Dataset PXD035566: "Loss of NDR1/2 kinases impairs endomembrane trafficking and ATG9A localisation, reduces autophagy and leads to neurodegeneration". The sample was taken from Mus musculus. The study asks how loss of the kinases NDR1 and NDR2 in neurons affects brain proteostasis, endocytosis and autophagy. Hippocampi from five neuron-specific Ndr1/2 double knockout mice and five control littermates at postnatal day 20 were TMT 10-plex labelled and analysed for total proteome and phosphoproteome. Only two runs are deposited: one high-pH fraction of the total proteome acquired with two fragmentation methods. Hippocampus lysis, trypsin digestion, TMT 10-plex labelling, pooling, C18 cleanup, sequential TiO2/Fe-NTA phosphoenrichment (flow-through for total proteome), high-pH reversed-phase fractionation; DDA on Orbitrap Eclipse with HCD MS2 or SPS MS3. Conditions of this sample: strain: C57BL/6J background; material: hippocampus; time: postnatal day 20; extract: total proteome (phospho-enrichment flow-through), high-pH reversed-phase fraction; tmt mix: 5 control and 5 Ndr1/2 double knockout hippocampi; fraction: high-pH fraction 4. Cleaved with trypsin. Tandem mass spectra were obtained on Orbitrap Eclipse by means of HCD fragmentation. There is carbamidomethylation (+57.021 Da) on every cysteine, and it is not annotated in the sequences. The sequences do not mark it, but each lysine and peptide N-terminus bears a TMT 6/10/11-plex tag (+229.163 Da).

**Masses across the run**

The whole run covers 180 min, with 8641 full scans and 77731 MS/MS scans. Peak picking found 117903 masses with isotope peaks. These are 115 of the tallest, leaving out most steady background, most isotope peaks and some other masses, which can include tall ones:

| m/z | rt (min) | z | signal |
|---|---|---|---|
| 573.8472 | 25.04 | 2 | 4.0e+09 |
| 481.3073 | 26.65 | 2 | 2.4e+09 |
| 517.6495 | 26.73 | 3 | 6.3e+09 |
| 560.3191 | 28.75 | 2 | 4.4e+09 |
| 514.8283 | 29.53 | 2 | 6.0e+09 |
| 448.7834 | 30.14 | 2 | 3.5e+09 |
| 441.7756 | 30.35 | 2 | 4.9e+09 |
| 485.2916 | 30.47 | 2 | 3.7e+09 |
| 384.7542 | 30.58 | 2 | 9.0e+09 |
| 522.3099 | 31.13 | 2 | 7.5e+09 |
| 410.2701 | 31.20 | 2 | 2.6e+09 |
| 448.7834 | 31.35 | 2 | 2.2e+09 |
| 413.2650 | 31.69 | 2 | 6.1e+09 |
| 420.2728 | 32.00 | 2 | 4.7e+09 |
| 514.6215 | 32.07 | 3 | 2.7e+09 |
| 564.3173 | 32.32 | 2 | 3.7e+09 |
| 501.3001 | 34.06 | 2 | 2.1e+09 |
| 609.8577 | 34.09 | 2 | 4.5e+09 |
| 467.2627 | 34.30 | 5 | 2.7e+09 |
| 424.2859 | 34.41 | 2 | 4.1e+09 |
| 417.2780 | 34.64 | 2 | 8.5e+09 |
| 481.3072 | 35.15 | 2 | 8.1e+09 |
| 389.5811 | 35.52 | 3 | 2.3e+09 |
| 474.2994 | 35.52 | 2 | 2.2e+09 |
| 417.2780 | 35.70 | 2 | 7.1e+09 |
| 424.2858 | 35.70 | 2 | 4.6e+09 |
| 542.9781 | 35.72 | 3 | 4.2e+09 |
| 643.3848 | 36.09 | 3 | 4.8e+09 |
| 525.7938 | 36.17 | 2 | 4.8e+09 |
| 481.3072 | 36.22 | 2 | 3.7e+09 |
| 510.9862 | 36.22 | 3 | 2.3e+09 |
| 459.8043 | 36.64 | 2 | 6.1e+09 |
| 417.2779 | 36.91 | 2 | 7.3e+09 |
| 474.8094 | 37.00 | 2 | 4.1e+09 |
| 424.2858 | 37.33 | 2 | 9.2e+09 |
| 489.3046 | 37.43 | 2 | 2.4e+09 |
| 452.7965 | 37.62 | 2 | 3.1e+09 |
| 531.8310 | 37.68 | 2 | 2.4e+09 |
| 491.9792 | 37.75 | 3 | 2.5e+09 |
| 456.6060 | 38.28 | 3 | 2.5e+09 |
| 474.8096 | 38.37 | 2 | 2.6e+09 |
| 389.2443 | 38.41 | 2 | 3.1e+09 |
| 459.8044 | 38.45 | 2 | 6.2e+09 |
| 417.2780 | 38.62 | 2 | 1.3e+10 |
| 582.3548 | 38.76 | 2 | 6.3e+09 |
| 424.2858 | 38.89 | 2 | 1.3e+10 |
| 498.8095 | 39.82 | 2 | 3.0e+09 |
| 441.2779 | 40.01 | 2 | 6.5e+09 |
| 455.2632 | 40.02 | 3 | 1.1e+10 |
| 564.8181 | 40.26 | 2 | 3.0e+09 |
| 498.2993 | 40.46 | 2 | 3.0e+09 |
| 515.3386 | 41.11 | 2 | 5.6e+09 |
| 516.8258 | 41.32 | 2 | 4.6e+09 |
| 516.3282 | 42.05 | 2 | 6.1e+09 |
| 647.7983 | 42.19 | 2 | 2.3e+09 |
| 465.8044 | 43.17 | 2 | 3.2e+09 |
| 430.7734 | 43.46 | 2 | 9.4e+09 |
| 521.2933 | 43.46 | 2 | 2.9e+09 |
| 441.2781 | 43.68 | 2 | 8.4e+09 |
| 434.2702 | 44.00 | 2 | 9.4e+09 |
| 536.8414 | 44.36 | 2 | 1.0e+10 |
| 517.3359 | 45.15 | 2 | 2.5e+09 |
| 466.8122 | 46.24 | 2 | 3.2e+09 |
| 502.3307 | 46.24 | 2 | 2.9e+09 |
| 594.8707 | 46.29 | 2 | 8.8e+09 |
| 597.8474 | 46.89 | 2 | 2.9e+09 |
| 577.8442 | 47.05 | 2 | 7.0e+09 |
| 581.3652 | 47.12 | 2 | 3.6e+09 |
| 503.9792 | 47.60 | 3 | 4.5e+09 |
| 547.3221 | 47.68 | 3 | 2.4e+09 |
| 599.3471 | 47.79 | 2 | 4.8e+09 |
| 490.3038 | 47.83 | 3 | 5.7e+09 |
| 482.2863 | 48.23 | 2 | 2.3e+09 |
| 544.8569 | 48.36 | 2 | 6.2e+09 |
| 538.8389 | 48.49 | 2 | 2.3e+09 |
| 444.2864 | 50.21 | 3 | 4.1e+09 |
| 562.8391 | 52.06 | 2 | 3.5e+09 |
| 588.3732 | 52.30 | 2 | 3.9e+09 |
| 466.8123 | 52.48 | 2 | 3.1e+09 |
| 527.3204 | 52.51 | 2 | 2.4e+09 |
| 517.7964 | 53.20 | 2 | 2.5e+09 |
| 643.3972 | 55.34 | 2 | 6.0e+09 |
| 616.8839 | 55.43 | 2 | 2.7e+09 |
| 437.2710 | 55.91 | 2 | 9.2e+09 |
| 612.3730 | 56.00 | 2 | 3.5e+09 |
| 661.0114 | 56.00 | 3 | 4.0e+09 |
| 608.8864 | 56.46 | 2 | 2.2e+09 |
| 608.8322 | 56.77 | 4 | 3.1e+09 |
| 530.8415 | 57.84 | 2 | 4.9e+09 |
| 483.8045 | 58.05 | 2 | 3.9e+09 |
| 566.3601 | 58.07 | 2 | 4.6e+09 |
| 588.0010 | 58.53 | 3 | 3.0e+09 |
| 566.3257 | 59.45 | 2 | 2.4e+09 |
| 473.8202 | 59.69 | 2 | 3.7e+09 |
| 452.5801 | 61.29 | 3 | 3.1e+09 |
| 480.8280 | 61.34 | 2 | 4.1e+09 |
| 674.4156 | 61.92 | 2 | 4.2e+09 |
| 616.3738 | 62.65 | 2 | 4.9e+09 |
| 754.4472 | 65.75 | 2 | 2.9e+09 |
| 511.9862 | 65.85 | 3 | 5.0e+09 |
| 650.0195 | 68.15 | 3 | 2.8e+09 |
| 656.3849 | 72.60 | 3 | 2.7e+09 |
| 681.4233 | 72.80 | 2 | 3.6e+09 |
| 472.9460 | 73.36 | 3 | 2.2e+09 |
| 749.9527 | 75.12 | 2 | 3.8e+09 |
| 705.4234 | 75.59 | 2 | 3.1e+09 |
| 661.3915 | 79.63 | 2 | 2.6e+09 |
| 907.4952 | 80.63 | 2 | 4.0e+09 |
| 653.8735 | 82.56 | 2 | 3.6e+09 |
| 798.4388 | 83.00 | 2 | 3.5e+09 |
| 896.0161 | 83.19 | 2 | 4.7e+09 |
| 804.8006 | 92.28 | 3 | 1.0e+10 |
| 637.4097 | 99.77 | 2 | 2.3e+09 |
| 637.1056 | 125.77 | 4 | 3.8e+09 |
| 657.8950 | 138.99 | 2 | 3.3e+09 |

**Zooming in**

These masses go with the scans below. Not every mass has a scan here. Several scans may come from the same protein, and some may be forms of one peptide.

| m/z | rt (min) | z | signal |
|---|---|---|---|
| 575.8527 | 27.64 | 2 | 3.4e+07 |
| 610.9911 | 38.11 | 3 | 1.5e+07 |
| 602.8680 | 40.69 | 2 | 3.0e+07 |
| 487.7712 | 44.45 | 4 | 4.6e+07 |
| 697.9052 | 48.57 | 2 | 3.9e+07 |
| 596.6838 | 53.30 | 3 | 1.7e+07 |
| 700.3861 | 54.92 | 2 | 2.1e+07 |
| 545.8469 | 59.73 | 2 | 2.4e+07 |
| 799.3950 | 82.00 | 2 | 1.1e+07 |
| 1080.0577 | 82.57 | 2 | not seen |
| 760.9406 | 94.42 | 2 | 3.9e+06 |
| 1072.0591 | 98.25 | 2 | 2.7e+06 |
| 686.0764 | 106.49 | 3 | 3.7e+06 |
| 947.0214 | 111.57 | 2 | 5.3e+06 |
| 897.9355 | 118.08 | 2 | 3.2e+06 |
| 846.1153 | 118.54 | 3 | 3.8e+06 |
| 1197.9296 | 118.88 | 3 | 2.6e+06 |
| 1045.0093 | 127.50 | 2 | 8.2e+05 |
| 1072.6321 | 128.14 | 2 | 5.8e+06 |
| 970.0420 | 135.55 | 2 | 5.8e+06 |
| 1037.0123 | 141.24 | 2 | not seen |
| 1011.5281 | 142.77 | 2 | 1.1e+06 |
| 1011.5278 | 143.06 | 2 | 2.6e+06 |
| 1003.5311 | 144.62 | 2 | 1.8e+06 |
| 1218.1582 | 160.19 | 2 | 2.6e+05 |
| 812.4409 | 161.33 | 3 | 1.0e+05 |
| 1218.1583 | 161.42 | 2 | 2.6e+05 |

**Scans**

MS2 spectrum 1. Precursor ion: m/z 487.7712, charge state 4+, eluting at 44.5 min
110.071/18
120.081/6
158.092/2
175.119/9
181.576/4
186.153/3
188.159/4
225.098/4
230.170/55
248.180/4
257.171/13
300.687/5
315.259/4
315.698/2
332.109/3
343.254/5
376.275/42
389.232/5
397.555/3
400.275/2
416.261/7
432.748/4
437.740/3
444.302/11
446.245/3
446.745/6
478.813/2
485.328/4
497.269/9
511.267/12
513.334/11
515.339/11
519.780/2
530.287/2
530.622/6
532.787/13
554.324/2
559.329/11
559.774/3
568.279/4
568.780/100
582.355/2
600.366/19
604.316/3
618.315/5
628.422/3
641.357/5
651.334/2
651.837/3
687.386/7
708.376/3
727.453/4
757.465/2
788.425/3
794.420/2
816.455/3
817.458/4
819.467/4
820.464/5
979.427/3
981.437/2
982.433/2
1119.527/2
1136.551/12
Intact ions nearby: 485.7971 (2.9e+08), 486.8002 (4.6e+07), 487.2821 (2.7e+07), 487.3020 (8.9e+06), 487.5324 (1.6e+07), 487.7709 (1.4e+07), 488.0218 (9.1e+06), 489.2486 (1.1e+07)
Rank 1: RQGSFSEDVISHK [0.99]
Protein: Microtubule-actin cross-linking factor 1, isoforms 1/2/3/4 (Macf1, Q9QXZ0)
Labelled peaks: 376.275 -> y1; 513.334 -> y2; 257.171 -> y2 2+; 600.366 -> y3; 300.687 -> y3 2+; 446.745 -> b6 2+; 511.267 -> b7 2+; 1136.551 -> b8; 568.780 -> b8 2+; 618.315 -> b9 2+; 582.355 -> y3-H2O; 554.324 -> b3-NH3; 641.357 -> b4-NH3; 788.425 -> b5-NH3; 437.740 -> b6-H2O 2+; 1119.527 -> b8-NH3; 559.774 -> b8-H2O 2+; 225.098 -> internal SH; 332.109 -> internal SED; 110.071 -> Imm-H; 120.081 -> Imm-F; 230.170 -> whole tag

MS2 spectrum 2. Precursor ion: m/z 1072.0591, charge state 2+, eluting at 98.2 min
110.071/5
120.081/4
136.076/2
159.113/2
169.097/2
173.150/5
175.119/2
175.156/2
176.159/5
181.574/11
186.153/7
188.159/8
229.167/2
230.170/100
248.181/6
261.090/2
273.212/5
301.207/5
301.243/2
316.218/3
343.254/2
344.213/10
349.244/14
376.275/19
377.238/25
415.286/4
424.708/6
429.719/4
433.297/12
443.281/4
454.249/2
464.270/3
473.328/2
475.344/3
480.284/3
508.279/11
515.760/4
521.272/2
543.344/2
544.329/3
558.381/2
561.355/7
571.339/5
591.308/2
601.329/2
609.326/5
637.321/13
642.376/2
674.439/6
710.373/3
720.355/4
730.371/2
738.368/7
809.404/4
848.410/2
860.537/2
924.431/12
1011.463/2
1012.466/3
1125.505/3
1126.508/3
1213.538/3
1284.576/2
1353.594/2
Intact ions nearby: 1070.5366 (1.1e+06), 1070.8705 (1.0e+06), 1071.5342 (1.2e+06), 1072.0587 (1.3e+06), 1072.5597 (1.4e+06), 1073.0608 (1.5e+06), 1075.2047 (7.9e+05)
Rank 1: FMETADSNSASVLQGK [0.99]
Protein: Microtubule-actin cross-linking factor 1, isoforms 1/2/3/4 (Macf1, Q9QXZ0)
Labelled peaks: 376.275 -> y1; 433.297 -> y2; 561.355 -> y3; 674.439 -> y4; 860.537 -> y6; 377.238 -> b1; 508.279 -> b2; 637.321 -> b3; 738.368 -> b4; 809.404 -> b5; 924.431 -> b6; 1011.463 -> b7; 1125.505 -> b8; 415.286 -> y2-H2O; 543.344 -> y3-H2O; 544.329 -> y3-NH3; 720.355 -> b4-H2O; 349.244 -> a1; 480.284 -> a2; 609.326 -> a3; 710.373 -> a4; 120.081 -> Imm-F; 230.170 -> whole tag; 1012.466 -> b7 M+1; 1126.508 -> b8 M+1

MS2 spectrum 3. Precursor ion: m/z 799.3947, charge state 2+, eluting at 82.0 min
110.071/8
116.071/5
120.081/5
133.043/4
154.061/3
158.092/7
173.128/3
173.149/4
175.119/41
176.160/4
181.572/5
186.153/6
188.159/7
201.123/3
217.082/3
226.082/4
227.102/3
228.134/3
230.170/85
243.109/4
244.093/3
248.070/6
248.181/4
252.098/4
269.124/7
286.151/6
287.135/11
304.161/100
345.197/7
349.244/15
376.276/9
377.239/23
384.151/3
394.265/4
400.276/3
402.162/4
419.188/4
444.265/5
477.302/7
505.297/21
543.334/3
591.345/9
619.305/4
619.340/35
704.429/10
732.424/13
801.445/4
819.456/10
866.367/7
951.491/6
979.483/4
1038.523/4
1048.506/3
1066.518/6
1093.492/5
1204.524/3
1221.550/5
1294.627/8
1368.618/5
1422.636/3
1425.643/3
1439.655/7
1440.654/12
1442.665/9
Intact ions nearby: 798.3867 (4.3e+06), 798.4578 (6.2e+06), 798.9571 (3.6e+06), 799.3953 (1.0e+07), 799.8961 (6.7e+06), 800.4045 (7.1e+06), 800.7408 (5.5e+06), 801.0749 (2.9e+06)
Rank 1: FQNLSCSLDER [0.99]
Protein: Microtubule-actin cross-linking factor 1, isoforms 1/2/3/4 (Macf1, Q9QXZ0)
Labelled peaks: 175.119 -> y1; 304.161 -> y2; 419.188 -> y3; 619.305 -> y5; 866.367 -> y7; 1093.492 -> y9; 1221.550 -> y10; 377.239 -> b1; 505.297 -> b2; 619.340 -> b3; 732.424 -> b4; 819.456 -> b5; 979.483 -> b6; 1066.518 -> b7; 1294.627 -> b9; 158.092 -> y1-NH3; 286.151 -> y2-H2O; 287.135 -> y2-NH3; 402.162 -> y3-NH3; 1204.524 -> y10-NH3; 801.445 -> b5-H2O; 1048.506 -> b7-H2O; 349.244 -> a1; 477.302 -> a2; 591.345 -> a3; 704.429 -> a4; 951.491 -> a6; 1038.523 -> a7; 173.128 -> internal LS-CO; 201.123 -> internal LS; 228.134 -> internal NL; 243.109 -> internal QN; 248.070 -> internal SC; 120.081 -> Imm-F; 133.043 -> Imm-C(cam); 230.170 -> whole tag

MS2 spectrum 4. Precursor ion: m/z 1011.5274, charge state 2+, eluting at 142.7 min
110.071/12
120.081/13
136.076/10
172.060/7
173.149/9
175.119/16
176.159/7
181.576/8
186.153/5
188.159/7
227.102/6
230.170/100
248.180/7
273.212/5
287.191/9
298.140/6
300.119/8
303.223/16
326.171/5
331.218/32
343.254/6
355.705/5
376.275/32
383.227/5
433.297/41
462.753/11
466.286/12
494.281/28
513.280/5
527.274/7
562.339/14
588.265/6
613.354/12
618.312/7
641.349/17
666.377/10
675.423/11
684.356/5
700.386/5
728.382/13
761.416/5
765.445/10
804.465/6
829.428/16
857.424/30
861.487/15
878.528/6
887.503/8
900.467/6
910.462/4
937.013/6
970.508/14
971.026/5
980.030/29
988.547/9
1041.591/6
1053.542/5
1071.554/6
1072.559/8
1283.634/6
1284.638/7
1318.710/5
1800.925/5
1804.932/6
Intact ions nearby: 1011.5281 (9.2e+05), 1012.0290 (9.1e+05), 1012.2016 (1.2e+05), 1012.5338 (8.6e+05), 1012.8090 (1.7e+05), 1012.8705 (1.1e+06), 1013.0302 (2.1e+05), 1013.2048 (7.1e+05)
Rank 1: TYFSELTM(ox)ELEGK [0.99]
Protein: Microtubule-actin cross-linking factor 1, isoforms 1/2/3/4 (Macf1, Q9QXZ0)
Labelled peaks: 376.275 -> y1; 433.297 -> y2; 562.339 -> y3; 675.423 -> y4; 804.465 -> y5; 331.218 -> b1; 494.281 -> b2; 641.349 -> b3; 728.382 -> b4; 857.424 -> b5; 970.508 -> b6; 1071.554 -> b7; 887.503 -> y6-CH4SO; 988.547 -> y7-CH4SO; 1053.542 -> b7-H2O; 1283.634 -> b9-CH4SO; 303.223 -> a1; 466.286 -> a2; 613.354 -> a3; 700.386 -> a4; 829.428 -> a5; 120.081 -> Imm-F; 136.076 -> Imm-Y; 230.170 -> whole tag; 1072.559 -> b7 M+1; 1284.638 -> b9-CH4SO M+1

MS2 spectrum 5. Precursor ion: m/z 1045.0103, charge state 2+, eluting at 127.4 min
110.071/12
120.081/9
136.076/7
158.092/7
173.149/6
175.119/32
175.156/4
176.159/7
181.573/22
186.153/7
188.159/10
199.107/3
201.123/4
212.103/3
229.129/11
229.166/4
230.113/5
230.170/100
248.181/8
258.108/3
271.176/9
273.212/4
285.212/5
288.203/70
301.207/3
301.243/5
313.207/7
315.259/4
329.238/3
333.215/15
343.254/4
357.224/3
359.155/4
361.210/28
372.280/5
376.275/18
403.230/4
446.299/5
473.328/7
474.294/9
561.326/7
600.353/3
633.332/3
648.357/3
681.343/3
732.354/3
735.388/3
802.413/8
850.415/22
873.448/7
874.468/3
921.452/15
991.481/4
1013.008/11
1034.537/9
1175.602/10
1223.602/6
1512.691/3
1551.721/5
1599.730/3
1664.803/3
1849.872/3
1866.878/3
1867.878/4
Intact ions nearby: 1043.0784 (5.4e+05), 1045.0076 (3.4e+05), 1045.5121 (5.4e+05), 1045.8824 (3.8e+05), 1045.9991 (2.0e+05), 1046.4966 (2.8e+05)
Rank 1: MISSSDAITQEFM(ox)DLR [0.99]
Protein: Microtubule-actin cross-linking factor 1, isoforms 1/2/3/4 (Macf1, Q9QXZ0)
Labelled peaks: 175.119 -> y1; 288.203 -> y2; 403.230 -> y3; 361.210 -> b1; 474.294 -> b2; 561.326 -> b3; 648.357 -> b4; 735.388 -> b5; 850.415 -> b6; 921.452 -> b7; 1034.537 -> b8; 158.092 -> y1-NH3; 271.176 -> y2-NH3; 633.332 -> y5-CH4SO; 991.481 -> y8-CH4SO; 1175.602 -> y10-CH4SO; 1551.721 -> y14-CH4SO; 1664.803 -> y15-CH4SO; 333.215 -> a1; 446.299 -> a2; 1013.008 -> parent-CH4SO 2+; 201.123 -> internal IS; 212.103 -> internal TQ-H2O; 230.113 -> internal TQ; 258.108 -> internal QE; 359.155 -> internal TQE; 120.081 -> Imm-F; 230.170 -> whole tag

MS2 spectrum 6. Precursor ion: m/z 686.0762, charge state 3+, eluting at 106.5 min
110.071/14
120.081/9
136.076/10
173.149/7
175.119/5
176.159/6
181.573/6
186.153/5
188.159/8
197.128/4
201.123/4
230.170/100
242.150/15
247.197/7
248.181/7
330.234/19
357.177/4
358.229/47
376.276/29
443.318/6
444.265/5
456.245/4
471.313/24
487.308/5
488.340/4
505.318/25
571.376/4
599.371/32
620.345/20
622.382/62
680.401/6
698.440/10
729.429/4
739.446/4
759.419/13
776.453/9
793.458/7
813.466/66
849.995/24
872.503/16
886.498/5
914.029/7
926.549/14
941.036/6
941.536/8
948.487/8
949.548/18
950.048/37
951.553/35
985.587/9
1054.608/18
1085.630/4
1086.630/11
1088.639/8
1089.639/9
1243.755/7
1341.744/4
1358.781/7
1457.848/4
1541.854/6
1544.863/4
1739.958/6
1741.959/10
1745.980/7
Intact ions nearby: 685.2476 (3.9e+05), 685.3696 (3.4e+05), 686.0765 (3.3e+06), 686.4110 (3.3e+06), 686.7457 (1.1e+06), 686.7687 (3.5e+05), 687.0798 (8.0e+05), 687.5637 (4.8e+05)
Rank 1: QLQVDLQILRDEK [0.99]
Protein: Microtubule-actin cross-linking factor 1, isoforms 1/2/3/4 (Macf1, Q9QXZ0)
Labelled peaks: 376.276 -> y1; 505.318 -> y2; 620.345 -> y3; 776.453 -> y4; 1243.755 -> y8; 622.382 -> y8 2+; 1358.781 -> y9; 1457.848 -> y10; 729.429 -> y10 2+; 793.458 -> y11 2+; 849.995 -> y12 2+; 358.229 -> b1; 471.313 -> b2; 599.371 -> b3; 698.440 -> b4; 813.466 -> b5; 926.549 -> b6; 1054.608 -> b7; 487.308 -> y2-H2O; 759.419 -> y4-NH3; 872.503 -> y5-NH3; 985.587 -> y6-NH3; 330.234 -> a1; 443.318 -> a2; 571.376 -> a3; 680.401 -> parent-NH3 3+; 242.150 -> internal LQ; 357.177 -> internal DLQ; 456.245 -> internal LQVD; 230.170 -> whole tag

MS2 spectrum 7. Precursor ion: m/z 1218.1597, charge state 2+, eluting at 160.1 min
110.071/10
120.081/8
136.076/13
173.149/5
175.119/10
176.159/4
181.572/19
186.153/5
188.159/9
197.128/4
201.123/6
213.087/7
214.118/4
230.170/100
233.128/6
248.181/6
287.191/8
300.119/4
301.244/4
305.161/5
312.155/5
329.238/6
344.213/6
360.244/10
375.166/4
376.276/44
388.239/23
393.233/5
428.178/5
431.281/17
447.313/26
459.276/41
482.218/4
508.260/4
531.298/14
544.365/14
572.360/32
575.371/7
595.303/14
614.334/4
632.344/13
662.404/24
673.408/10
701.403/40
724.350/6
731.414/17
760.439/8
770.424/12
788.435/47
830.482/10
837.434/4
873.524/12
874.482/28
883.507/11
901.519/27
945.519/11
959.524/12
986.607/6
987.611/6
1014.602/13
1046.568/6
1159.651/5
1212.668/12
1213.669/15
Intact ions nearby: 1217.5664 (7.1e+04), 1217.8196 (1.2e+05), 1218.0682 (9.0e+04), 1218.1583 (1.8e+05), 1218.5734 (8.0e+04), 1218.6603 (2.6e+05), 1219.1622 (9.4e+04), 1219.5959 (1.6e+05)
Rank 1: GTALESLIM(ox)DITAPDSQAK [0.99]
Protein: Microtubule-actin cross-linking factor 1, isoforms 1/2/3/4 (Macf1, Q9QXZ0)
Labelled peaks: 376.276 -> y1; 447.313 -> y2; 575.371 -> y3; 662.404 -> y4; 874.482 -> y6; 945.519 -> y7; 1046.568 -> y8; 1159.651 -> y9; 287.191 -> b1; 388.239 -> b2; 459.276 -> b3; 572.360 -> b4; 701.403 -> b5; 788.435 -> b6; 901.519 -> b7; 1014.602 -> b8; 770.424 -> b6-H2O; 883.507 -> b7-H2O; 1212.668 -> b10-CH4SO; 360.244 -> a2; 431.281 -> a3; 544.365 -> a4; 673.408 -> a5; 760.439 -> a6; 873.524 -> a7; 986.607 -> a8; 201.123 -> internal SL; 213.087 -> internal PD; 300.119 -> internal PDS; 428.178 -> internal PDSQ; 230.170 -> whole tag; 987.611 -> a8 M+1; 1213.669 -> b10-CH4SO M+1

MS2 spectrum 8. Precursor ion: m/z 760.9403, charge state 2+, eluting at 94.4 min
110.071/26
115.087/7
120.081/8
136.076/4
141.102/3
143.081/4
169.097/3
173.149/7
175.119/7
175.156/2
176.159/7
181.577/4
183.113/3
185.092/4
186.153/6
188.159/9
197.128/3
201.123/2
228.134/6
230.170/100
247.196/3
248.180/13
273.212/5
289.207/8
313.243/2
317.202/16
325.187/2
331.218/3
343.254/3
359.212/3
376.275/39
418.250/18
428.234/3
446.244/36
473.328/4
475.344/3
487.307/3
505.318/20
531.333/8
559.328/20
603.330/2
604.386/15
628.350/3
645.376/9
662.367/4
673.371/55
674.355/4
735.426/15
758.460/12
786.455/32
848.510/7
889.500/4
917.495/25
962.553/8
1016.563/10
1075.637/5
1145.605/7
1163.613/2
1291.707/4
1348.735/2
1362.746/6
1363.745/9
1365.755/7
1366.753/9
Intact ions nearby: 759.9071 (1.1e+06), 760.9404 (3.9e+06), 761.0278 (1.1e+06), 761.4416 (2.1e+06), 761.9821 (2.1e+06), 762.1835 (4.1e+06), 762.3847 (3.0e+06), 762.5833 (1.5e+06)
Rank 1: SELNLMVEK [0.99]
Protein: Microtubule-actin cross-linking factor 1, isoforms 1/2/3/4 (Macf1, Q9QXZ0)
Labelled peaks: 376.275 -> y1; 505.318 -> y2; 604.386 -> y3; 735.426 -> y4; 848.510 -> y5; 962.553 -> y6; 1075.637 -> y7; 317.202 -> b1; 446.244 -> b2; 559.328 -> b3; 673.371 -> b4; 786.455 -> b5; 917.495 -> b6; 1016.563 -> b7; 1145.605 -> b8; 487.307 -> y2-H2O; 359.212 -> y4-H2O 2+; 428.234 -> b2-H2O; 289.207 -> a1; 418.250 -> a2; 531.333 -> a3; 645.376 -> a4; 758.460 -> a5; 889.500 -> a6; 228.134 -> internal LN; 230.170 -> whole tag

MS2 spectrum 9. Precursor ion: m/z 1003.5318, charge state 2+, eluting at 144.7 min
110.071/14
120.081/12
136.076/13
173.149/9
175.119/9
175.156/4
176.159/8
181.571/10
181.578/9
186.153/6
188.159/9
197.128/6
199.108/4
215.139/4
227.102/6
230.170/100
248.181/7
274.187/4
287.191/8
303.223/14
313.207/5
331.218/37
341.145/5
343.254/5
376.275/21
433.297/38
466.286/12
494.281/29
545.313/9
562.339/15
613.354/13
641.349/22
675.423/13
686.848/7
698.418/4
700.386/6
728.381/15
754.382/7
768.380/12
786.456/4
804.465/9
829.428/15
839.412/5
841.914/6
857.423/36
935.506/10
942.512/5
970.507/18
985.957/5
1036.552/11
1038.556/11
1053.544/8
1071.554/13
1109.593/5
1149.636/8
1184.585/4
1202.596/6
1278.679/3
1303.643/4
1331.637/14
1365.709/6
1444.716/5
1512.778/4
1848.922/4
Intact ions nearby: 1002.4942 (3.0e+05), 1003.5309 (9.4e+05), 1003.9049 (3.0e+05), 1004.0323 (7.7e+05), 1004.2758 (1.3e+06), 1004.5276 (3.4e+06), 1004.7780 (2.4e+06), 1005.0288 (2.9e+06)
Against scan 4, the neutral mass is about 15.99 Da lighter. Shared peaks include that scan's b5, b6, b7, y1, y2, y3, y4 and y5.
Rank 1: TYFSELTMELEGK [0.99]
Protein: Microtubule-actin cross-linking factor 1, isoforms 1/2/3/4 (Macf1, Q9QXZ0)
Labelled peaks: 376.275 -> y1; 433.297 -> y2; 562.339 -> y3; 675.423 -> y4; 804.465 -> y5; 935.506 -> y6; 1036.552 -> y7; 1149.636 -> y8; 1278.679 -> y9; 1365.709 -> y10; 1512.778 -> y11; 331.218 -> b1; 494.281 -> b2; 641.349 -> b3; 728.381 -> b4; 857.423 -> b5; 970.507 -> b6; 1071.554 -> b7; 1202.596 -> b8; 1331.637 -> b9; 1444.716 -> b10; 545.313 -> y3-NH3; 786.456 -> y5-H2O; 839.412 -> b5-H2O; 1053.544 -> b7-H2O; 1184.585 -> b8-H2O; 303.223 -> a1; 466.286 -> a2; 613.354 -> a3; 700.386 -> a4; 829.428 -> a5; 942.512 -> a6; 1303.643 -> a9; 197.128 -> internal LT-H2O; 215.139 -> internal LT; 120.081 -> Imm-F; 136.076 -> Imm-Y; 230.170 -> whole tag

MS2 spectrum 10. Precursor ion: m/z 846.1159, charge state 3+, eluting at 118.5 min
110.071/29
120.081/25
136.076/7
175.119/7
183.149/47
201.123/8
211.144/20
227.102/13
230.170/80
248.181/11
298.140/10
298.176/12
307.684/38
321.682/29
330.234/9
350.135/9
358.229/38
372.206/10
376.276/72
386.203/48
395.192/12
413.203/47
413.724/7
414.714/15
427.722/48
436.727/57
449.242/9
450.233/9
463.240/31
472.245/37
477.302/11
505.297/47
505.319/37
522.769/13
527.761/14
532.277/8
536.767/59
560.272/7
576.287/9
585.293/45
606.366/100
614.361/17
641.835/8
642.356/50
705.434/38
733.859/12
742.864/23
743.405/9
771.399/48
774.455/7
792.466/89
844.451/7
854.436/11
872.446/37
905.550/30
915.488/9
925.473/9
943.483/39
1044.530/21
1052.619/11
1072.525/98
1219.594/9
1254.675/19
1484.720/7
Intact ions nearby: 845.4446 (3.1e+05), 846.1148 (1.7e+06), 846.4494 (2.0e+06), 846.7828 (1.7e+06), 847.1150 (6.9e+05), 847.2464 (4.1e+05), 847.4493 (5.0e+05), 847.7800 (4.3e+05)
Rank 1: QFHETAEPISDFLSVTEK [0.99]
Protein: a variant or close relative of Microtubule-actin cross-linking factor 1, isoforms 1/2/3/4 (Macf1, Q9QXZ0)
Labelled peaks: 376.276 -> y1; 505.319 -> y2; 606.366 -> y3; 705.434 -> y4; 792.466 -> y5; 905.550 -> y6; 1052.619 -> y7; 1254.675 -> y9; 358.229 -> b1; 505.297 -> b2; 642.356 -> b3; 321.682 -> b3 2+; 771.399 -> b4; 386.203 -> b4 2+; 872.446 -> b5; 436.727 -> b5 2+; 943.483 -> b6; 472.245 -> b6 2+; 1072.525 -> b7; 536.767 -> b7 2+; 585.293 -> b8 2+; 641.835 -> b9 2+; 1484.720 -> b11; 742.864 -> b11 2+; 774.455 -> y5-H2O; 854.436 -> b5-H2O; 427.722 -> b5-H2O 2+; 925.473 -> b6-H2O; 463.240 -> b6-H2O 2+; 527.761 -> b7-H2O 2+; 576.287 -> b8-H2O 2+; 733.859 -> b11-H2O 2+; 330.234 -> a1; 477.302 -> a2; 614.361 -> a3; 743.405 -> a4; 844.451 -> a5; 915.488 -> a6; 1044.530 -> a7; 183.149 -> internal PI-CO; 201.123 -> internal IS; 211.144 -> internal PI; 227.102 -> internal EP; 298.140 -> internal AEP; 298.176 -> internal PIS; 350.135 -> internal SDF; 413.203 -> internal PISD; 560.272 -> internal PISDF; 110.071 -> Imm-H; 120.081 -> Imm-F; 230.170 -> whole tag

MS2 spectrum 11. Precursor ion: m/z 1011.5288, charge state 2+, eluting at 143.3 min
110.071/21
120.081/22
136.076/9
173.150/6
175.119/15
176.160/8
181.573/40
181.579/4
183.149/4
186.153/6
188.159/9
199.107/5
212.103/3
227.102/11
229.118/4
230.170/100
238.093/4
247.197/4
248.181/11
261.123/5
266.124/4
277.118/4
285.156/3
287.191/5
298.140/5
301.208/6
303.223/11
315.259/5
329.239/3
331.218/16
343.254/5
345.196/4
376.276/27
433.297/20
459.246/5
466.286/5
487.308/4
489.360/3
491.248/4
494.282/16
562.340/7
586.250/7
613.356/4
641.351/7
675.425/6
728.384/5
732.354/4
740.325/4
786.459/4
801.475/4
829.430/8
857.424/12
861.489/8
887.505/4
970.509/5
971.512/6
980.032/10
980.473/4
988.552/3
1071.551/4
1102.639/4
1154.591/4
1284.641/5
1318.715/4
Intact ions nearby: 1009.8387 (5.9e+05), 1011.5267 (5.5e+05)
Same precursor as scan 4. Shared peaks include that scan's b4, b5, b6, b7, y1, y2, y3 and y4.
Rank 1: TYFSELTM(ox)ELEGK [0.99]
Protein: Microtubule-actin cross-linking factor 1, isoforms 1/2/3/4 (Macf1, Q9QXZ0)
Labelled peaks: 376.276 -> y1; 433.297 -> y2; 562.340 -> y3; 675.425 -> y4; 331.218 -> b1; 494.282 -> b2; 641.351 -> b3; 728.384 -> b4; 857.424 -> b5; 970.509 -> b6; 1071.551 -> b7; 786.459 -> y5-H2O; 887.505 -> y6-CH4SO; 988.552 -> y7-CH4SO; 1154.591 -> b8-CH4SO; 303.223 -> a1; 466.286 -> a2; 613.356 -> a3; 829.430 -> a5; 120.081 -> Imm-F; 136.076 -> Imm-Y; 230.170 -> whole tag; 971.512 -> b6 M+1

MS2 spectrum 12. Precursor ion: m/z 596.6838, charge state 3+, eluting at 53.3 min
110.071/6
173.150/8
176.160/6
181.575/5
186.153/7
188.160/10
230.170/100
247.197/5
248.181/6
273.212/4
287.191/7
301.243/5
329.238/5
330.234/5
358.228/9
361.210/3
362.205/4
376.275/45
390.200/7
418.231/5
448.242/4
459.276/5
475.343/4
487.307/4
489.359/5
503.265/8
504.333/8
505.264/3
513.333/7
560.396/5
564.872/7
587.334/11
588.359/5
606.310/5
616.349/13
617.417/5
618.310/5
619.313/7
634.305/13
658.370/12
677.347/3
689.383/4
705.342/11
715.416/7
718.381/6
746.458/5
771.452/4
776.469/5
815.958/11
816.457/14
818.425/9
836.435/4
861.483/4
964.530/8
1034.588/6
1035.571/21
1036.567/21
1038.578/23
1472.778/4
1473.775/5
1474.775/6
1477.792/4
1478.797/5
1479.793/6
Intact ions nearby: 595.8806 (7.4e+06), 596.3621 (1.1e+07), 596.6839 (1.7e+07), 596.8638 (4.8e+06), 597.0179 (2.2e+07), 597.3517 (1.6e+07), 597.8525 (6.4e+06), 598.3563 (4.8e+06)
Rank 1: QTQALRDELQK [0.99]
Protein: Microtubule-actin cross-linking factor 1, isoforms 1/2/3/4 (Macf1, Q9QXZ0)
Labelled peaks: 376.275 -> y1; 504.333 -> y2; 617.417 -> y3; 746.458 -> y4; 861.483 -> y5; 358.228 -> b1; 459.276 -> b2; 587.334 -> b3; 658.370 -> b4; 771.452 -> b5; 487.307 -> y2-NH3; 330.234 -> a1; 230.170 -> whole tag
Probable second peptide in the scan: GMSEALK (2+, m/z 597.35): 418.231 -> b2; 489.359 -> y2; 505.264 -> b3; 560.396 -> y3; 634.305 -> b4; 705.342 -> b5; 776.469 -> y5; 818.425 -> b6

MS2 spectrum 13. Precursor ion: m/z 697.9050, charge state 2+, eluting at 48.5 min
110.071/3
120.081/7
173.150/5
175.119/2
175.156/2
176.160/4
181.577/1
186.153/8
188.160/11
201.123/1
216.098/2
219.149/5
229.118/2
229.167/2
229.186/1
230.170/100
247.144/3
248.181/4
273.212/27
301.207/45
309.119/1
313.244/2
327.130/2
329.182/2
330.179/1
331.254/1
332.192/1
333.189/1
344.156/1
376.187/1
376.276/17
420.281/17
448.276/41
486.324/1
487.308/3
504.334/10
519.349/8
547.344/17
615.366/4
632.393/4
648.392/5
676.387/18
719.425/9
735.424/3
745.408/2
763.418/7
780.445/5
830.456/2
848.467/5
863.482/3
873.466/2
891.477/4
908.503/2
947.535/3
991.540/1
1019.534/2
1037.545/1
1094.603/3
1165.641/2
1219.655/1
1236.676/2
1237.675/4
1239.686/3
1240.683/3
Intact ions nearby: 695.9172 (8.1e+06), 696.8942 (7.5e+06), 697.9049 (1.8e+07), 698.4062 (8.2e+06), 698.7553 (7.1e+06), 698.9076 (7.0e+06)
Rank 1: AFVESQQK [0.99]
Protein: Microtubule-actin cross-linking factor 1, isoforms 1/2/3/4 (Macf1, Q9QXZ0)
Labelled peaks: 376.276 -> y1; 504.334 -> y2; 632.393 -> y3; 719.425 -> y4; 848.467 -> y5; 947.535 -> y6; 1094.603 -> y7; 301.207 -> b1; 448.276 -> b2; 547.344 -> b3; 676.387 -> b4; 763.418 -> b5; 891.477 -> b6; 1019.534 -> b7; 486.324 -> y2-H2O; 487.308 -> y2-NH3; 615.366 -> y3-NH3; 830.456 -> y5-H2O; 745.408 -> b5-H2O; 873.466 -> b6-H2O; 273.212 -> a1; 420.281 -> a2; 519.349 -> a3; 648.392 -> a4; 735.424 -> a5; 863.482 -> a6; 991.540 -> a7; 201.123 -> internal VE-CO; 216.098 -> internal SQ; 219.149 -> internal FV-CO; 229.118 -> internal VE; 247.144 -> internal FV; 344.156 -> internal SQQ; 376.187 -> internal FVE; 120.081 -> Imm-F; 230.170 -> whole tag

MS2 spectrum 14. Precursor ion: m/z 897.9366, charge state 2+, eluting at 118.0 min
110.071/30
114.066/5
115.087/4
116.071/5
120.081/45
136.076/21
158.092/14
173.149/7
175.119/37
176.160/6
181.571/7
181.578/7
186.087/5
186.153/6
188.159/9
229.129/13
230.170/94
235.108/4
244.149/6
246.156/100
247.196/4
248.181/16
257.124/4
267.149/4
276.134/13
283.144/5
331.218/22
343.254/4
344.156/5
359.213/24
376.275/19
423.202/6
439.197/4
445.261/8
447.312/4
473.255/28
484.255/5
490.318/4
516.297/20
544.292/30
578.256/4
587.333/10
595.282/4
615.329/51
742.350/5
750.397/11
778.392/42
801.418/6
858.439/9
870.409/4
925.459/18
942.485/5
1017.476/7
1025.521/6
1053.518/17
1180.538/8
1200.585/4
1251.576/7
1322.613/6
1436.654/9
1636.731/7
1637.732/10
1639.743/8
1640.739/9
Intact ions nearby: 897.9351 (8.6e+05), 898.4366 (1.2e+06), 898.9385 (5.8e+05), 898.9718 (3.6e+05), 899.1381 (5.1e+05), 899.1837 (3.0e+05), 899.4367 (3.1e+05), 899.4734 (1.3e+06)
Rank 1: ENAAYFQFFSDAR [0.99]
Protein: Microtubule-actin cross-linking factor 1, isoforms 1/2/3/4 (Macf1, Q9QXZ0)
Labelled peaks: 175.119 -> y1; 246.156 -> y2; 595.282 -> y5; 742.350 -> y6; 870.409 -> y7; 1017.476 -> y8; 1180.538 -> y9; 1251.576 -> y10; 1322.613 -> y11; 1436.654 -> y12; 359.213 -> b1; 473.255 -> b2; 544.292 -> b3; 615.329 -> b4; 778.392 -> b5; 925.459 -> b6; 1053.518 -> b7; 1200.585 -> b8; 158.092 -> y1-NH3; 229.129 -> y2-NH3; 344.156 -> y3-NH3; 578.256 -> y5-NH3; 331.218 -> a1; 445.261 -> a2; 516.297 -> a3; 587.333 -> a4; 750.397 -> a5; 1025.521 -> a7; 186.087 -> internal NA; 235.108 -> internal AY; 257.124 -> internal NAA; 276.134 -> internal FQ; 423.202 -> internal FQF; 439.197 -> internal YFQ; 120.081 -> Imm-F; 136.076 -> Imm-Y; 230.170 -> whole tag

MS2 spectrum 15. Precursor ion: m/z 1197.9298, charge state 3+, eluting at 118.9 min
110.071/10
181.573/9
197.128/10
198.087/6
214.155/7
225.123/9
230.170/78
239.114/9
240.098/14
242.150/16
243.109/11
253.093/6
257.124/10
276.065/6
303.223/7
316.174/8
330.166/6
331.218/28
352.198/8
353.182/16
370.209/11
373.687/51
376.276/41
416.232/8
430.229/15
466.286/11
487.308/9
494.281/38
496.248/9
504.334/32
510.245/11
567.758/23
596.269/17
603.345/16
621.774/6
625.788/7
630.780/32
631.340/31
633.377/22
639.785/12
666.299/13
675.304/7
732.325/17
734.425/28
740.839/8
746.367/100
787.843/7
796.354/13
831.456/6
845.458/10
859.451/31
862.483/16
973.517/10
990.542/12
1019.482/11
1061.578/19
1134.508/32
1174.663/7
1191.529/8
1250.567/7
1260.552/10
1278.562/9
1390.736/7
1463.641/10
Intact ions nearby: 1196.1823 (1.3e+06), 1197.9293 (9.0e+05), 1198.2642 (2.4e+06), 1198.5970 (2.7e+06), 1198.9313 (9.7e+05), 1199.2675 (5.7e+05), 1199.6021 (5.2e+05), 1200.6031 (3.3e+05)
Rank 1: TYHDLCDGSANQLQQLQSELAQQTEQK [0.99]
Protein: Microtubule-actin cross-linking factor 1, isoforms 1/2/3/4 (Macf1, Q9QXZ0)
Labelled peaks: 376.276 -> y1; 504.334 -> y2; 633.377 -> y3; 734.425 -> y4; 862.483 -> y5; 990.542 -> y6; 1061.578 -> y7; 1174.663 -> y8; 1390.736 -> y10; 331.218 -> b1; 494.281 -> b2; 631.340 -> b3; 316.174 -> b3 2+; 746.367 -> b4; 373.687 -> b4 2+; 859.451 -> b5; 430.229 -> b5 2+; 1019.482 -> b6; 510.245 -> b6 2+; 1134.508 -> b7; 567.758 -> b7 2+; 1191.529 -> b8; 596.269 -> b8 2+; 1278.562 -> b9; 639.785 -> b9 2+; 675.304 -> b10 2+; 1463.641 -> b11; 732.325 -> b11 2+; 796.354 -> b12 2+; 487.308 -> y2-NH3; 845.458 -> y5-NH3; 973.517 -> y6-NH3; 1260.552 -> b9-H2O; 630.780 -> b9-H2O 2+; 666.299 -> b10-H2O 2+; 787.843 -> b12-NH3 2+; 303.223 -> a1; 466.286 -> a2; 603.345 -> a3; 831.456 -> a5; 1250.567 -> a9; 214.155 -> internal QL-CO; 242.150 -> internal QL; 243.109 -> internal NQ; 253.093 -> internal HD; 257.124 -> internal QQ; 276.065 -> internal CD; 330.166 -> internal SEL; 370.209 -> internal QLQ; 110.071 -> Imm-H; 230.170 -> whole tag

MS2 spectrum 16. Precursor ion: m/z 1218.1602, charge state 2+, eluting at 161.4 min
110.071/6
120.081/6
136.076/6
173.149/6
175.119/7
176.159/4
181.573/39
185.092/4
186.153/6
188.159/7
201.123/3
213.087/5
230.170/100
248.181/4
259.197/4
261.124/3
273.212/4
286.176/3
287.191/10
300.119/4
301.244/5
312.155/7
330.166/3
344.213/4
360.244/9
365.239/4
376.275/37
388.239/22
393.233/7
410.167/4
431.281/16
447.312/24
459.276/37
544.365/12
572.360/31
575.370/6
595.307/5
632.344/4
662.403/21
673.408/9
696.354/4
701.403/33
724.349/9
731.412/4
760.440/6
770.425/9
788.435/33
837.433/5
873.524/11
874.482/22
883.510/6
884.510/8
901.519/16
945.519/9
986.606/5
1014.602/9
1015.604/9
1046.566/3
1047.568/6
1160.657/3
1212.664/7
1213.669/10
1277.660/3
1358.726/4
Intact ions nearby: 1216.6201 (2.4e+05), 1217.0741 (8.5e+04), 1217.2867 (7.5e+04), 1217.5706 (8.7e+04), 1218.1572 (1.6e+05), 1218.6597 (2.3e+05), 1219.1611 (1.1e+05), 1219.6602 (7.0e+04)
Same precursor as scan 7. Recurring here: that scan's b8, y1, y2, y3, y4, y6, y7 and y8.
Rank 1: GTALESLIM(ox)DITAPDSQAK [0.99]
Protein: Microtubule-actin cross-linking factor 1, isoforms 1/2/3/4 (Macf1, Q9QXZ0)
Labelled peaks: 376.275 -> y1; 447.312 -> y2; 575.370 -> y3; 662.403 -> y4; 874.482 -> y6; 945.519 -> y7; 1046.566 -> y8; 287.191 -> b1; 388.239 -> b2; 459.276 -> b3; 572.360 -> b4; 701.403 -> b5; 788.435 -> b6; 901.519 -> b7; 1014.602 -> b8; 770.425 -> b6-H2O; 883.510 -> b7-H2O; 1212.664 -> b10-CH4SO; 259.197 -> a1; 360.244 -> a2; 431.281 -> a3; 544.365 -> a4; 673.408 -> a5; 760.440 -> a6; 873.524 -> a7; 986.606 -> a8; 185.092 -> internal PD-CO; 201.123 -> internal SL; 213.087 -> internal PD; 261.124 -> internal IM(ox); 286.176 -> internal TAL; 300.119 -> internal PDS; 312.155 -> internal LES-H2O; 330.166 -> internal LES; 230.170 -> whole tag; 1015.604 -> b8 M+1; 1213.669 -> b10-CH4SO M+1

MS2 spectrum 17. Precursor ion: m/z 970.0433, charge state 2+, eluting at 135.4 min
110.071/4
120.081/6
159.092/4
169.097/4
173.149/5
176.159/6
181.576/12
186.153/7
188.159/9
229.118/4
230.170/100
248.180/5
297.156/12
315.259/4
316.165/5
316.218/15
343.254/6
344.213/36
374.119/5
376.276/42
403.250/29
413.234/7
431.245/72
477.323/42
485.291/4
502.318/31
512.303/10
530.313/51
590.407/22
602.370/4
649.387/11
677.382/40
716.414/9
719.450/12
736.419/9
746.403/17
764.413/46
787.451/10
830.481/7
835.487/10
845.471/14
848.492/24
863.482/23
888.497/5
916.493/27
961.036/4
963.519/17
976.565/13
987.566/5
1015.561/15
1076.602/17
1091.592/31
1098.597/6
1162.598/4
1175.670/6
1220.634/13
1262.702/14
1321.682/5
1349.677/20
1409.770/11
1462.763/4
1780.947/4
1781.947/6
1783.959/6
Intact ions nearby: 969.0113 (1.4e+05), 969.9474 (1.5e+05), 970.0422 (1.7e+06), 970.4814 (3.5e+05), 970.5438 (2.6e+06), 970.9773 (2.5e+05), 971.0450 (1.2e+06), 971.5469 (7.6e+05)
Rank 1: NSVFSVLDEEITK [0.99]
Protein: Microtubule-actin cross-linking factor 1, isoforms 1/2/3/4 (Macf1, Q9QXZ0)
Labelled peaks: 376.276 -> y1; 477.323 -> y2; 590.407 -> y3; 719.450 -> y4; 848.492 -> y5; 963.519 -> y6; 1076.602 -> y7; 1175.670 -> y8; 1262.702 -> y9; 1409.770 -> y10; 344.213 -> b1; 431.245 -> b2; 530.313 -> b3; 677.382 -> b4; 764.413 -> b5; 863.482 -> b6; 976.565 -> b7; 1091.592 -> b8; 1220.634 -> b9; 1349.677 -> b10; 1462.763 -> b11; 830.481 -> y5-H2O; 413.234 -> b2-H2O; 512.303 -> b3-H2O; 746.403 -> b5-H2O; 845.471 -> b6-H2O; 316.218 -> a1; 403.250 -> a2; 502.318 -> a3; 649.387 -> a4; 736.419 -> a5; 835.487 -> a6; 1321.682 -> a10; 961.036 -> parent-H2O 2+; 229.118 -> internal LD; 374.119 -> internal DEE; 120.081 -> Imm-F; 230.170 -> whole tag

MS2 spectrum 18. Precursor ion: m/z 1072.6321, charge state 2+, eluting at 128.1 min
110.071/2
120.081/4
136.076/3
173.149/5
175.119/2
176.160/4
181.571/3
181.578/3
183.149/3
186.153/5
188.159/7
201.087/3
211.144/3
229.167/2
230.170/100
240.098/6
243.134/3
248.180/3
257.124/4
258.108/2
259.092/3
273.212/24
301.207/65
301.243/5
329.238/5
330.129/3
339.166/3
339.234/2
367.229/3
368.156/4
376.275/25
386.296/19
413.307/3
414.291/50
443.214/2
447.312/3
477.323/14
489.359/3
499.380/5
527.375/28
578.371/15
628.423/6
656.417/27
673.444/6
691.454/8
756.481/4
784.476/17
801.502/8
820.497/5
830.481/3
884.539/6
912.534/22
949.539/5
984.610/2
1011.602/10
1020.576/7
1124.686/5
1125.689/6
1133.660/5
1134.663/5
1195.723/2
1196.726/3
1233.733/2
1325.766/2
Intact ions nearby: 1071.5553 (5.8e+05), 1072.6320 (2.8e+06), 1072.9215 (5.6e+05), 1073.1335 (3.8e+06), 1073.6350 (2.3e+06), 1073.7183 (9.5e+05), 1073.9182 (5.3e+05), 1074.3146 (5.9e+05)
Rank 1: AILEQQVLAEELTTK [0.99]
Protein: Microtubule-actin cross-linking factor 1, isoforms 1/2/3/4 (Macf1, Q9QXZ0)
Labelled peaks: 376.275 -> y1; 477.323 -> y2; 578.371 -> y3; 691.454 -> y4; 820.497 -> y5; 949.539 -> y6; 1020.576 -> y7; 1133.660 -> y8; 301.207 -> b1; 414.291 -> b2; 527.375 -> b3; 656.417 -> b4; 784.476 -> b5; 912.534 -> b6; 1011.602 -> b7; 1124.686 -> b8; 1195.723 -> b9; 673.444 -> y4-H2O; 273.212 -> a1; 386.296 -> a2; 499.380 -> a3; 628.423 -> a4; 756.481 -> a5; 884.539 -> a6; 201.087 -> internal AE; 240.098 -> internal EQ-H2O; 243.134 -> internal LE; 257.124 -> internal QQ; 258.108 -> internal EQ; 259.092 -> internal EE; 330.129 -> internal AEE; 443.214 -> internal LAEE; 230.170 -> whole tag; 1125.689 -> b8 M+1; 1134.663 -> y8 M+1; 1196.726 -> b9 M+1

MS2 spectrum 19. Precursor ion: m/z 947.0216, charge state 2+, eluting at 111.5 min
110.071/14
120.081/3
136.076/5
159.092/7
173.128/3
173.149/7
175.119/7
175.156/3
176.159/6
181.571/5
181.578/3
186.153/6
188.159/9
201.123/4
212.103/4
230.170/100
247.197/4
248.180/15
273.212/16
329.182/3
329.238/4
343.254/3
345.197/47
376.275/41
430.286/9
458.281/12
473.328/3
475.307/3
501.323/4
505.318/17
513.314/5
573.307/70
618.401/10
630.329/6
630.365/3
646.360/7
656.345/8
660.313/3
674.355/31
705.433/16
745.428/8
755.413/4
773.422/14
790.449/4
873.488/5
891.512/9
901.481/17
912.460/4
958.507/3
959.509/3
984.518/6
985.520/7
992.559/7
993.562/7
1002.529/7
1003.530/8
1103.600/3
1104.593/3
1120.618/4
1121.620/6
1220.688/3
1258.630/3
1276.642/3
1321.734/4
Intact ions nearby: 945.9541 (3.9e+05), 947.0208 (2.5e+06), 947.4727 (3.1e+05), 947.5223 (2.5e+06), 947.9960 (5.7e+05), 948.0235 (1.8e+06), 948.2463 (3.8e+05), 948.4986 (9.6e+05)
Rank 1: DLDTVQTWSLEK [0.99]
Protein: Microtubule-actin cross-linking factor 1, isoforms 1/2/3/4 (Macf1, Q9QXZ0)
Labelled peaks: 376.275 -> y1; 505.318 -> y2; 618.401 -> y3; 705.433 -> y4; 891.512 -> y5; 992.559 -> y6; 1120.618 -> y7; 345.197 -> b1; 458.281 -> b2; 573.307 -> b3; 674.355 -> b4; 773.422 -> b5; 901.481 -> b6; 1002.529 -> b7; 1103.600 -> y7-NH3; 656.345 -> b4-H2O; 755.413 -> b5-H2O; 984.518 -> b7-H2O; 430.286 -> a2; 646.360 -> a4; 745.428 -> a5; 873.488 -> a6; 173.128 -> internal TV-CO; 201.123 -> internal TV; 329.182 -> internal TVQ; 159.092 -> Imm-W; 230.170 -> whole tag; 985.520 -> b7-H2O M+1; 993.562 -> y6 M+1; 1003.530 -> b7 M+1

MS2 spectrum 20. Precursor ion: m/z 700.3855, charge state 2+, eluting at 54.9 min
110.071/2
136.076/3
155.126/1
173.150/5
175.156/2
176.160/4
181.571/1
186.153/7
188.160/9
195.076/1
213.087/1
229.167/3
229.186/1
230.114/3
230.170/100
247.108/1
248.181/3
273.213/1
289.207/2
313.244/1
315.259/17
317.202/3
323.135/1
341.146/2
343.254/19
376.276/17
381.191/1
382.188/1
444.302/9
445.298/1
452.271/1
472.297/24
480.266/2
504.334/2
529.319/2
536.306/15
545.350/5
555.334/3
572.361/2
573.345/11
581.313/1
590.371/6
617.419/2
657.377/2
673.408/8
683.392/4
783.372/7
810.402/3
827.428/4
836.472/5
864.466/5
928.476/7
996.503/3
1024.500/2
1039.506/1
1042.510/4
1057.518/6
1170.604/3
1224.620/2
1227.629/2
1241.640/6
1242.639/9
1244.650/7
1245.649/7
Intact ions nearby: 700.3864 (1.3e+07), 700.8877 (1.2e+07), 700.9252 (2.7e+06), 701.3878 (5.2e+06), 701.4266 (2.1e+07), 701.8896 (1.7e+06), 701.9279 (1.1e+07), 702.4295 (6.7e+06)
Rank 1: LETQYCK [0.99]
Protein: Microtubule-actin cross-linking factor 1, isoforms 1/2/3/4 (Macf1, Q9QXZ0)
Labelled peaks: 376.276 -> y1; 536.306 -> y2; 827.428 -> y4; 928.476 -> y5; 1057.518 -> y6; 343.254 -> b1; 472.297 -> b2; 573.345 -> b3; 864.466 -> b5; 1024.500 -> b6; 810.402 -> y4-NH3; 1039.506 -> y6-H2O; 555.334 -> b3-H2O; 683.392 -> b4-H2O; 315.259 -> a1; 444.302 -> a2; 545.350 -> a3; 836.472 -> a5; 996.503 -> a6; 136.076 -> Imm-Y; 230.170 -> whole tag

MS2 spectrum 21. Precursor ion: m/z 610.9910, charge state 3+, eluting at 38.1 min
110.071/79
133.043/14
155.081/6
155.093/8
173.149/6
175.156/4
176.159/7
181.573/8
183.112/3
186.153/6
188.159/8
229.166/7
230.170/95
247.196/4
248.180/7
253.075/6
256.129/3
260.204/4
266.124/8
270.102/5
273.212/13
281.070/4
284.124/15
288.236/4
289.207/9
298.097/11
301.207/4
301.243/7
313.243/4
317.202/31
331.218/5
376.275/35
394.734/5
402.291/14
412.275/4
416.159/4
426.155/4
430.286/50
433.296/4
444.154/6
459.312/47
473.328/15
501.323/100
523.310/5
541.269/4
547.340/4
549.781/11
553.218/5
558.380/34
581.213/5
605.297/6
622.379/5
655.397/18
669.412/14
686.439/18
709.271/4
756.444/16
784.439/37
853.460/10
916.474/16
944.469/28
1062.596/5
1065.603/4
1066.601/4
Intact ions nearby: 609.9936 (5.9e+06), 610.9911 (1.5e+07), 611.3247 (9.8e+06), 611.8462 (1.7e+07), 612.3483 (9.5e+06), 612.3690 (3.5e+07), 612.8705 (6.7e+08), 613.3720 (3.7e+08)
Rank 1: SLAPGECHQVM(ox)K [0.99]
Protein: Microtubule-actin cross-linking factor 1, isoforms 1/2/3/4 (Macf1, Q9QXZ0)
Labelled peaks: 376.275 -> y1; 523.310 -> y2; 622.379 -> y3; 317.202 -> b1; 430.286 -> b2; 501.323 -> b3; 655.397 -> b5; 784.439 -> b6; 944.469 -> b7; 541.269 -> b8 2+; 605.297 -> b9 2+; 459.312 -> y2-CH4SO; 558.380 -> y3-CH4SO; 686.439 -> y4-CH4SO; 412.275 -> b2-H2O; 289.207 -> a1; 402.291 -> a2; 473.328 -> a3; 756.444 -> a6; 916.474 -> a7; 155.081 -> internal PG; 266.124 -> internal HQ; 270.102 -> internal CH-CO; 284.124 -> internal PGE; 298.097 -> internal CH; 426.155 -> internal CHQ; 444.154 -> internal PGEC; 581.213 -> internal PGECH; 709.271 -> internal PGECHQ; 110.071 -> Imm-H; 133.043 -> Imm-C(cam); 230.170 -> whole tag

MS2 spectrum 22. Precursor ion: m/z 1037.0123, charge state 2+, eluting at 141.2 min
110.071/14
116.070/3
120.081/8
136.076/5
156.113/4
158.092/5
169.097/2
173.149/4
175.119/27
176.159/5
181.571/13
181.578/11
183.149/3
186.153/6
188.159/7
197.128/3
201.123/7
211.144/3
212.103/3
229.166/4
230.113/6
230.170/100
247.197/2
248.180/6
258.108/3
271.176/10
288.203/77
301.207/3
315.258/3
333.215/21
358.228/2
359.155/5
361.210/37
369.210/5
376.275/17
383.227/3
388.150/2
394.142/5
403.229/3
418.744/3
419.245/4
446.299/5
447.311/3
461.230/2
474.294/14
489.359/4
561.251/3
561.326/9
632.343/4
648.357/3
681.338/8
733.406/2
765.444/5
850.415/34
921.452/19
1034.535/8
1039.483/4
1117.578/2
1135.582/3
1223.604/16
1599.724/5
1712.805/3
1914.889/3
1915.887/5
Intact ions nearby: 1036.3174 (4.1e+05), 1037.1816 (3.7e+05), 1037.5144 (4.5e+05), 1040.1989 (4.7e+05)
Relative to scan 5, this peptide measures about 16.00 Da lighter. Shared peaks include scan 5's b3, b4, b6, b7, b8, y1, y2 and y3.
Rank 1: MISSSDAITQEFMDLR [0.99]
Protein: Microtubule-actin cross-linking factor 1, isoforms 1/2/3/4 (Macf1, Q9QXZ0)
Labelled peaks: 175.119 -> y1; 288.203 -> y2; 403.229 -> y3; 681.338 -> y5; 1039.483 -> y8; 1223.604 -> y10; 1599.724 -> y14; 1712.805 -> y15; 361.210 -> b1; 474.294 -> b2; 561.326 -> b3; 648.357 -> b4; 850.415 -> b6; 921.452 -> b7; 1034.535 -> b8; 1135.582 -> b9; 158.092 -> y1-NH3; 271.176 -> y2-NH3; 1117.578 -> b9-H2O; 333.215 -> a1; 446.299 -> a2; 201.123 -> internal IS; 212.103 -> internal TQ-H2O; 230.113 -> internal TQ; 258.108 -> internal QE; 359.155 -> internal TQE; 394.142 -> internal FMD; 120.081 -> Imm-F; 230.170 -> whole tag

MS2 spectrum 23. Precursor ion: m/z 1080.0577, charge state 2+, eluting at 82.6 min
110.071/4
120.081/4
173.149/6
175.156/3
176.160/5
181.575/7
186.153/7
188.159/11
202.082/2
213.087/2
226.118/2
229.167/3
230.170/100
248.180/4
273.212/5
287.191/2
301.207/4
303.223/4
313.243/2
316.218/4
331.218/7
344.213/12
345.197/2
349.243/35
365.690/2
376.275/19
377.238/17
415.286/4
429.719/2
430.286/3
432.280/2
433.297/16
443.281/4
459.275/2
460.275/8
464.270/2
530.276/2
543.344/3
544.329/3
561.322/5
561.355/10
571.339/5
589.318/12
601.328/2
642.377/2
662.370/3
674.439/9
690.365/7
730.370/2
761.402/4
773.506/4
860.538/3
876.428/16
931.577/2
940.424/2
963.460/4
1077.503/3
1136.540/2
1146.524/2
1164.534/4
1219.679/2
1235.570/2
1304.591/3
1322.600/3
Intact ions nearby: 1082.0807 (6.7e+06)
Against scan 2, the neutral mass is about 16.00 Da heavier. The peaks in common include scan 2's b1, y1, y2, y3, y4 and y6. Shifted by that mass: scan 2's b6 to 940.424.
Rank 1: FM(ox)ETADSNSASVLQGK [0.99]
Protein: Microtubule-actin cross-linking factor 1, isoforms 1/2/3/4 (Macf1, Q9QXZ0)
Labelled peaks: 376.275 -> y1; 433.297 -> y2; 561.355 -> y3; 674.439 -> y4; 773.506 -> y5; 860.538 -> y6; 931.577 -> y7; 1219.679 -> y10; 377.238 -> b1; 940.424 -> b6; 415.286 -> y2-H2O; 543.344 -> y3-H2O; 544.329 -> y3-NH3; 460.275 -> b2-CH4SO; 589.318 -> b3-CH4SO; 690.365 -> b4-CH4SO; 761.402 -> b5-CH4SO; 876.428 -> b6-CH4SO; 963.460 -> b7-CH4SO; 1077.503 -> b8-CH4SO; 1164.534 -> b9-CH4SO; 1235.570 -> b10-CH4SO; 1322.600 -> b11-CH4SO; 349.243 -> a1; 120.081 -> Imm-F; 230.170 -> whole tag

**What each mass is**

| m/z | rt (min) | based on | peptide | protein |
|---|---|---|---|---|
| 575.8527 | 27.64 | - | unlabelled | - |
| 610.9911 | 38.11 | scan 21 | SLAPGECHQVM(ox)K | Macf1 |
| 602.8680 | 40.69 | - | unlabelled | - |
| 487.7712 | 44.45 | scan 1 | RQGSFSEDVISHK | Macf1 |
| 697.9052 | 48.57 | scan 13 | AFVESQQK | Macf1 |
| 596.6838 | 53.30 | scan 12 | QTQALRDELQK | Macf1 |
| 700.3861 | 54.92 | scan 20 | LETQYCK | Macf1 |
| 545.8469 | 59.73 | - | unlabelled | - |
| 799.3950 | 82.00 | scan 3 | FQNLSCSLDER | Macf1 |
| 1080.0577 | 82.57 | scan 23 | FM(ox)ETADSNSASVLQGK | Macf1 |
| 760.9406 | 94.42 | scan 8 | SELNLMVEK | Macf1 |
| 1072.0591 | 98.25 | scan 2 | FMETADSNSASVLQGK | Macf1 |
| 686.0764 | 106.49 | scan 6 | QLQVDLQILRDEK | Macf1 |
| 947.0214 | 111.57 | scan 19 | DLDTVQTWSLEK | Macf1 |
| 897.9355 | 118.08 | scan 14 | ENAAYFQFFSDAR | Macf1 |
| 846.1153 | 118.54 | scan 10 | QFHETAEPISDFLSVTEK | a variant or close relative of Macf1 |
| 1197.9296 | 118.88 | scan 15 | TYHDLCDGSANQLQQLQSELAQQTEQK | Macf1 |
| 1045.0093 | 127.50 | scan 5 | MISSSDAITQEFM(ox)DLR | Macf1 |
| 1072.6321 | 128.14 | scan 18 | AILEQQVLAEELTTK | Macf1 |
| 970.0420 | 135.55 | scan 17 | NSVFSVLDEEITK | Macf1 |
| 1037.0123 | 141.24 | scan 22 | MISSSDAITQEFMDLR | Macf1 |
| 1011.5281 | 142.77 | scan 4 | TYFSELTM(ox)ELEGK | Macf1 |
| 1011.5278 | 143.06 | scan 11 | TYFSELTM(ox)ELEGK | Macf1 |
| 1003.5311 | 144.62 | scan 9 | TYFSELTMELEGK | Macf1 |
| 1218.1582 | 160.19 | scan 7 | GTALESLIM(ox)DITAPDSQAK | Macf1 |
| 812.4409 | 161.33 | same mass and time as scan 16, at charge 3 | GTALESLIM(ox)DITAPDSQAK | Macf1 |
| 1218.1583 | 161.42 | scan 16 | GTALESLIM(ox)DITAPDSQAK | Macf1 |

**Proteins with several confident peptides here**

- Scans 1, 2, 3, 4, 5, 6, 7, 8, 9, 10, 11, 12, 13, 14, 15, 16, 17, 18, 19, 20, 21, 22 and 23: 18 peptides of Microtubule-actin cross-linking factor 1, isoforms 1/2/3/4 (Macf1, Q9QXZ0) or of its close relatives.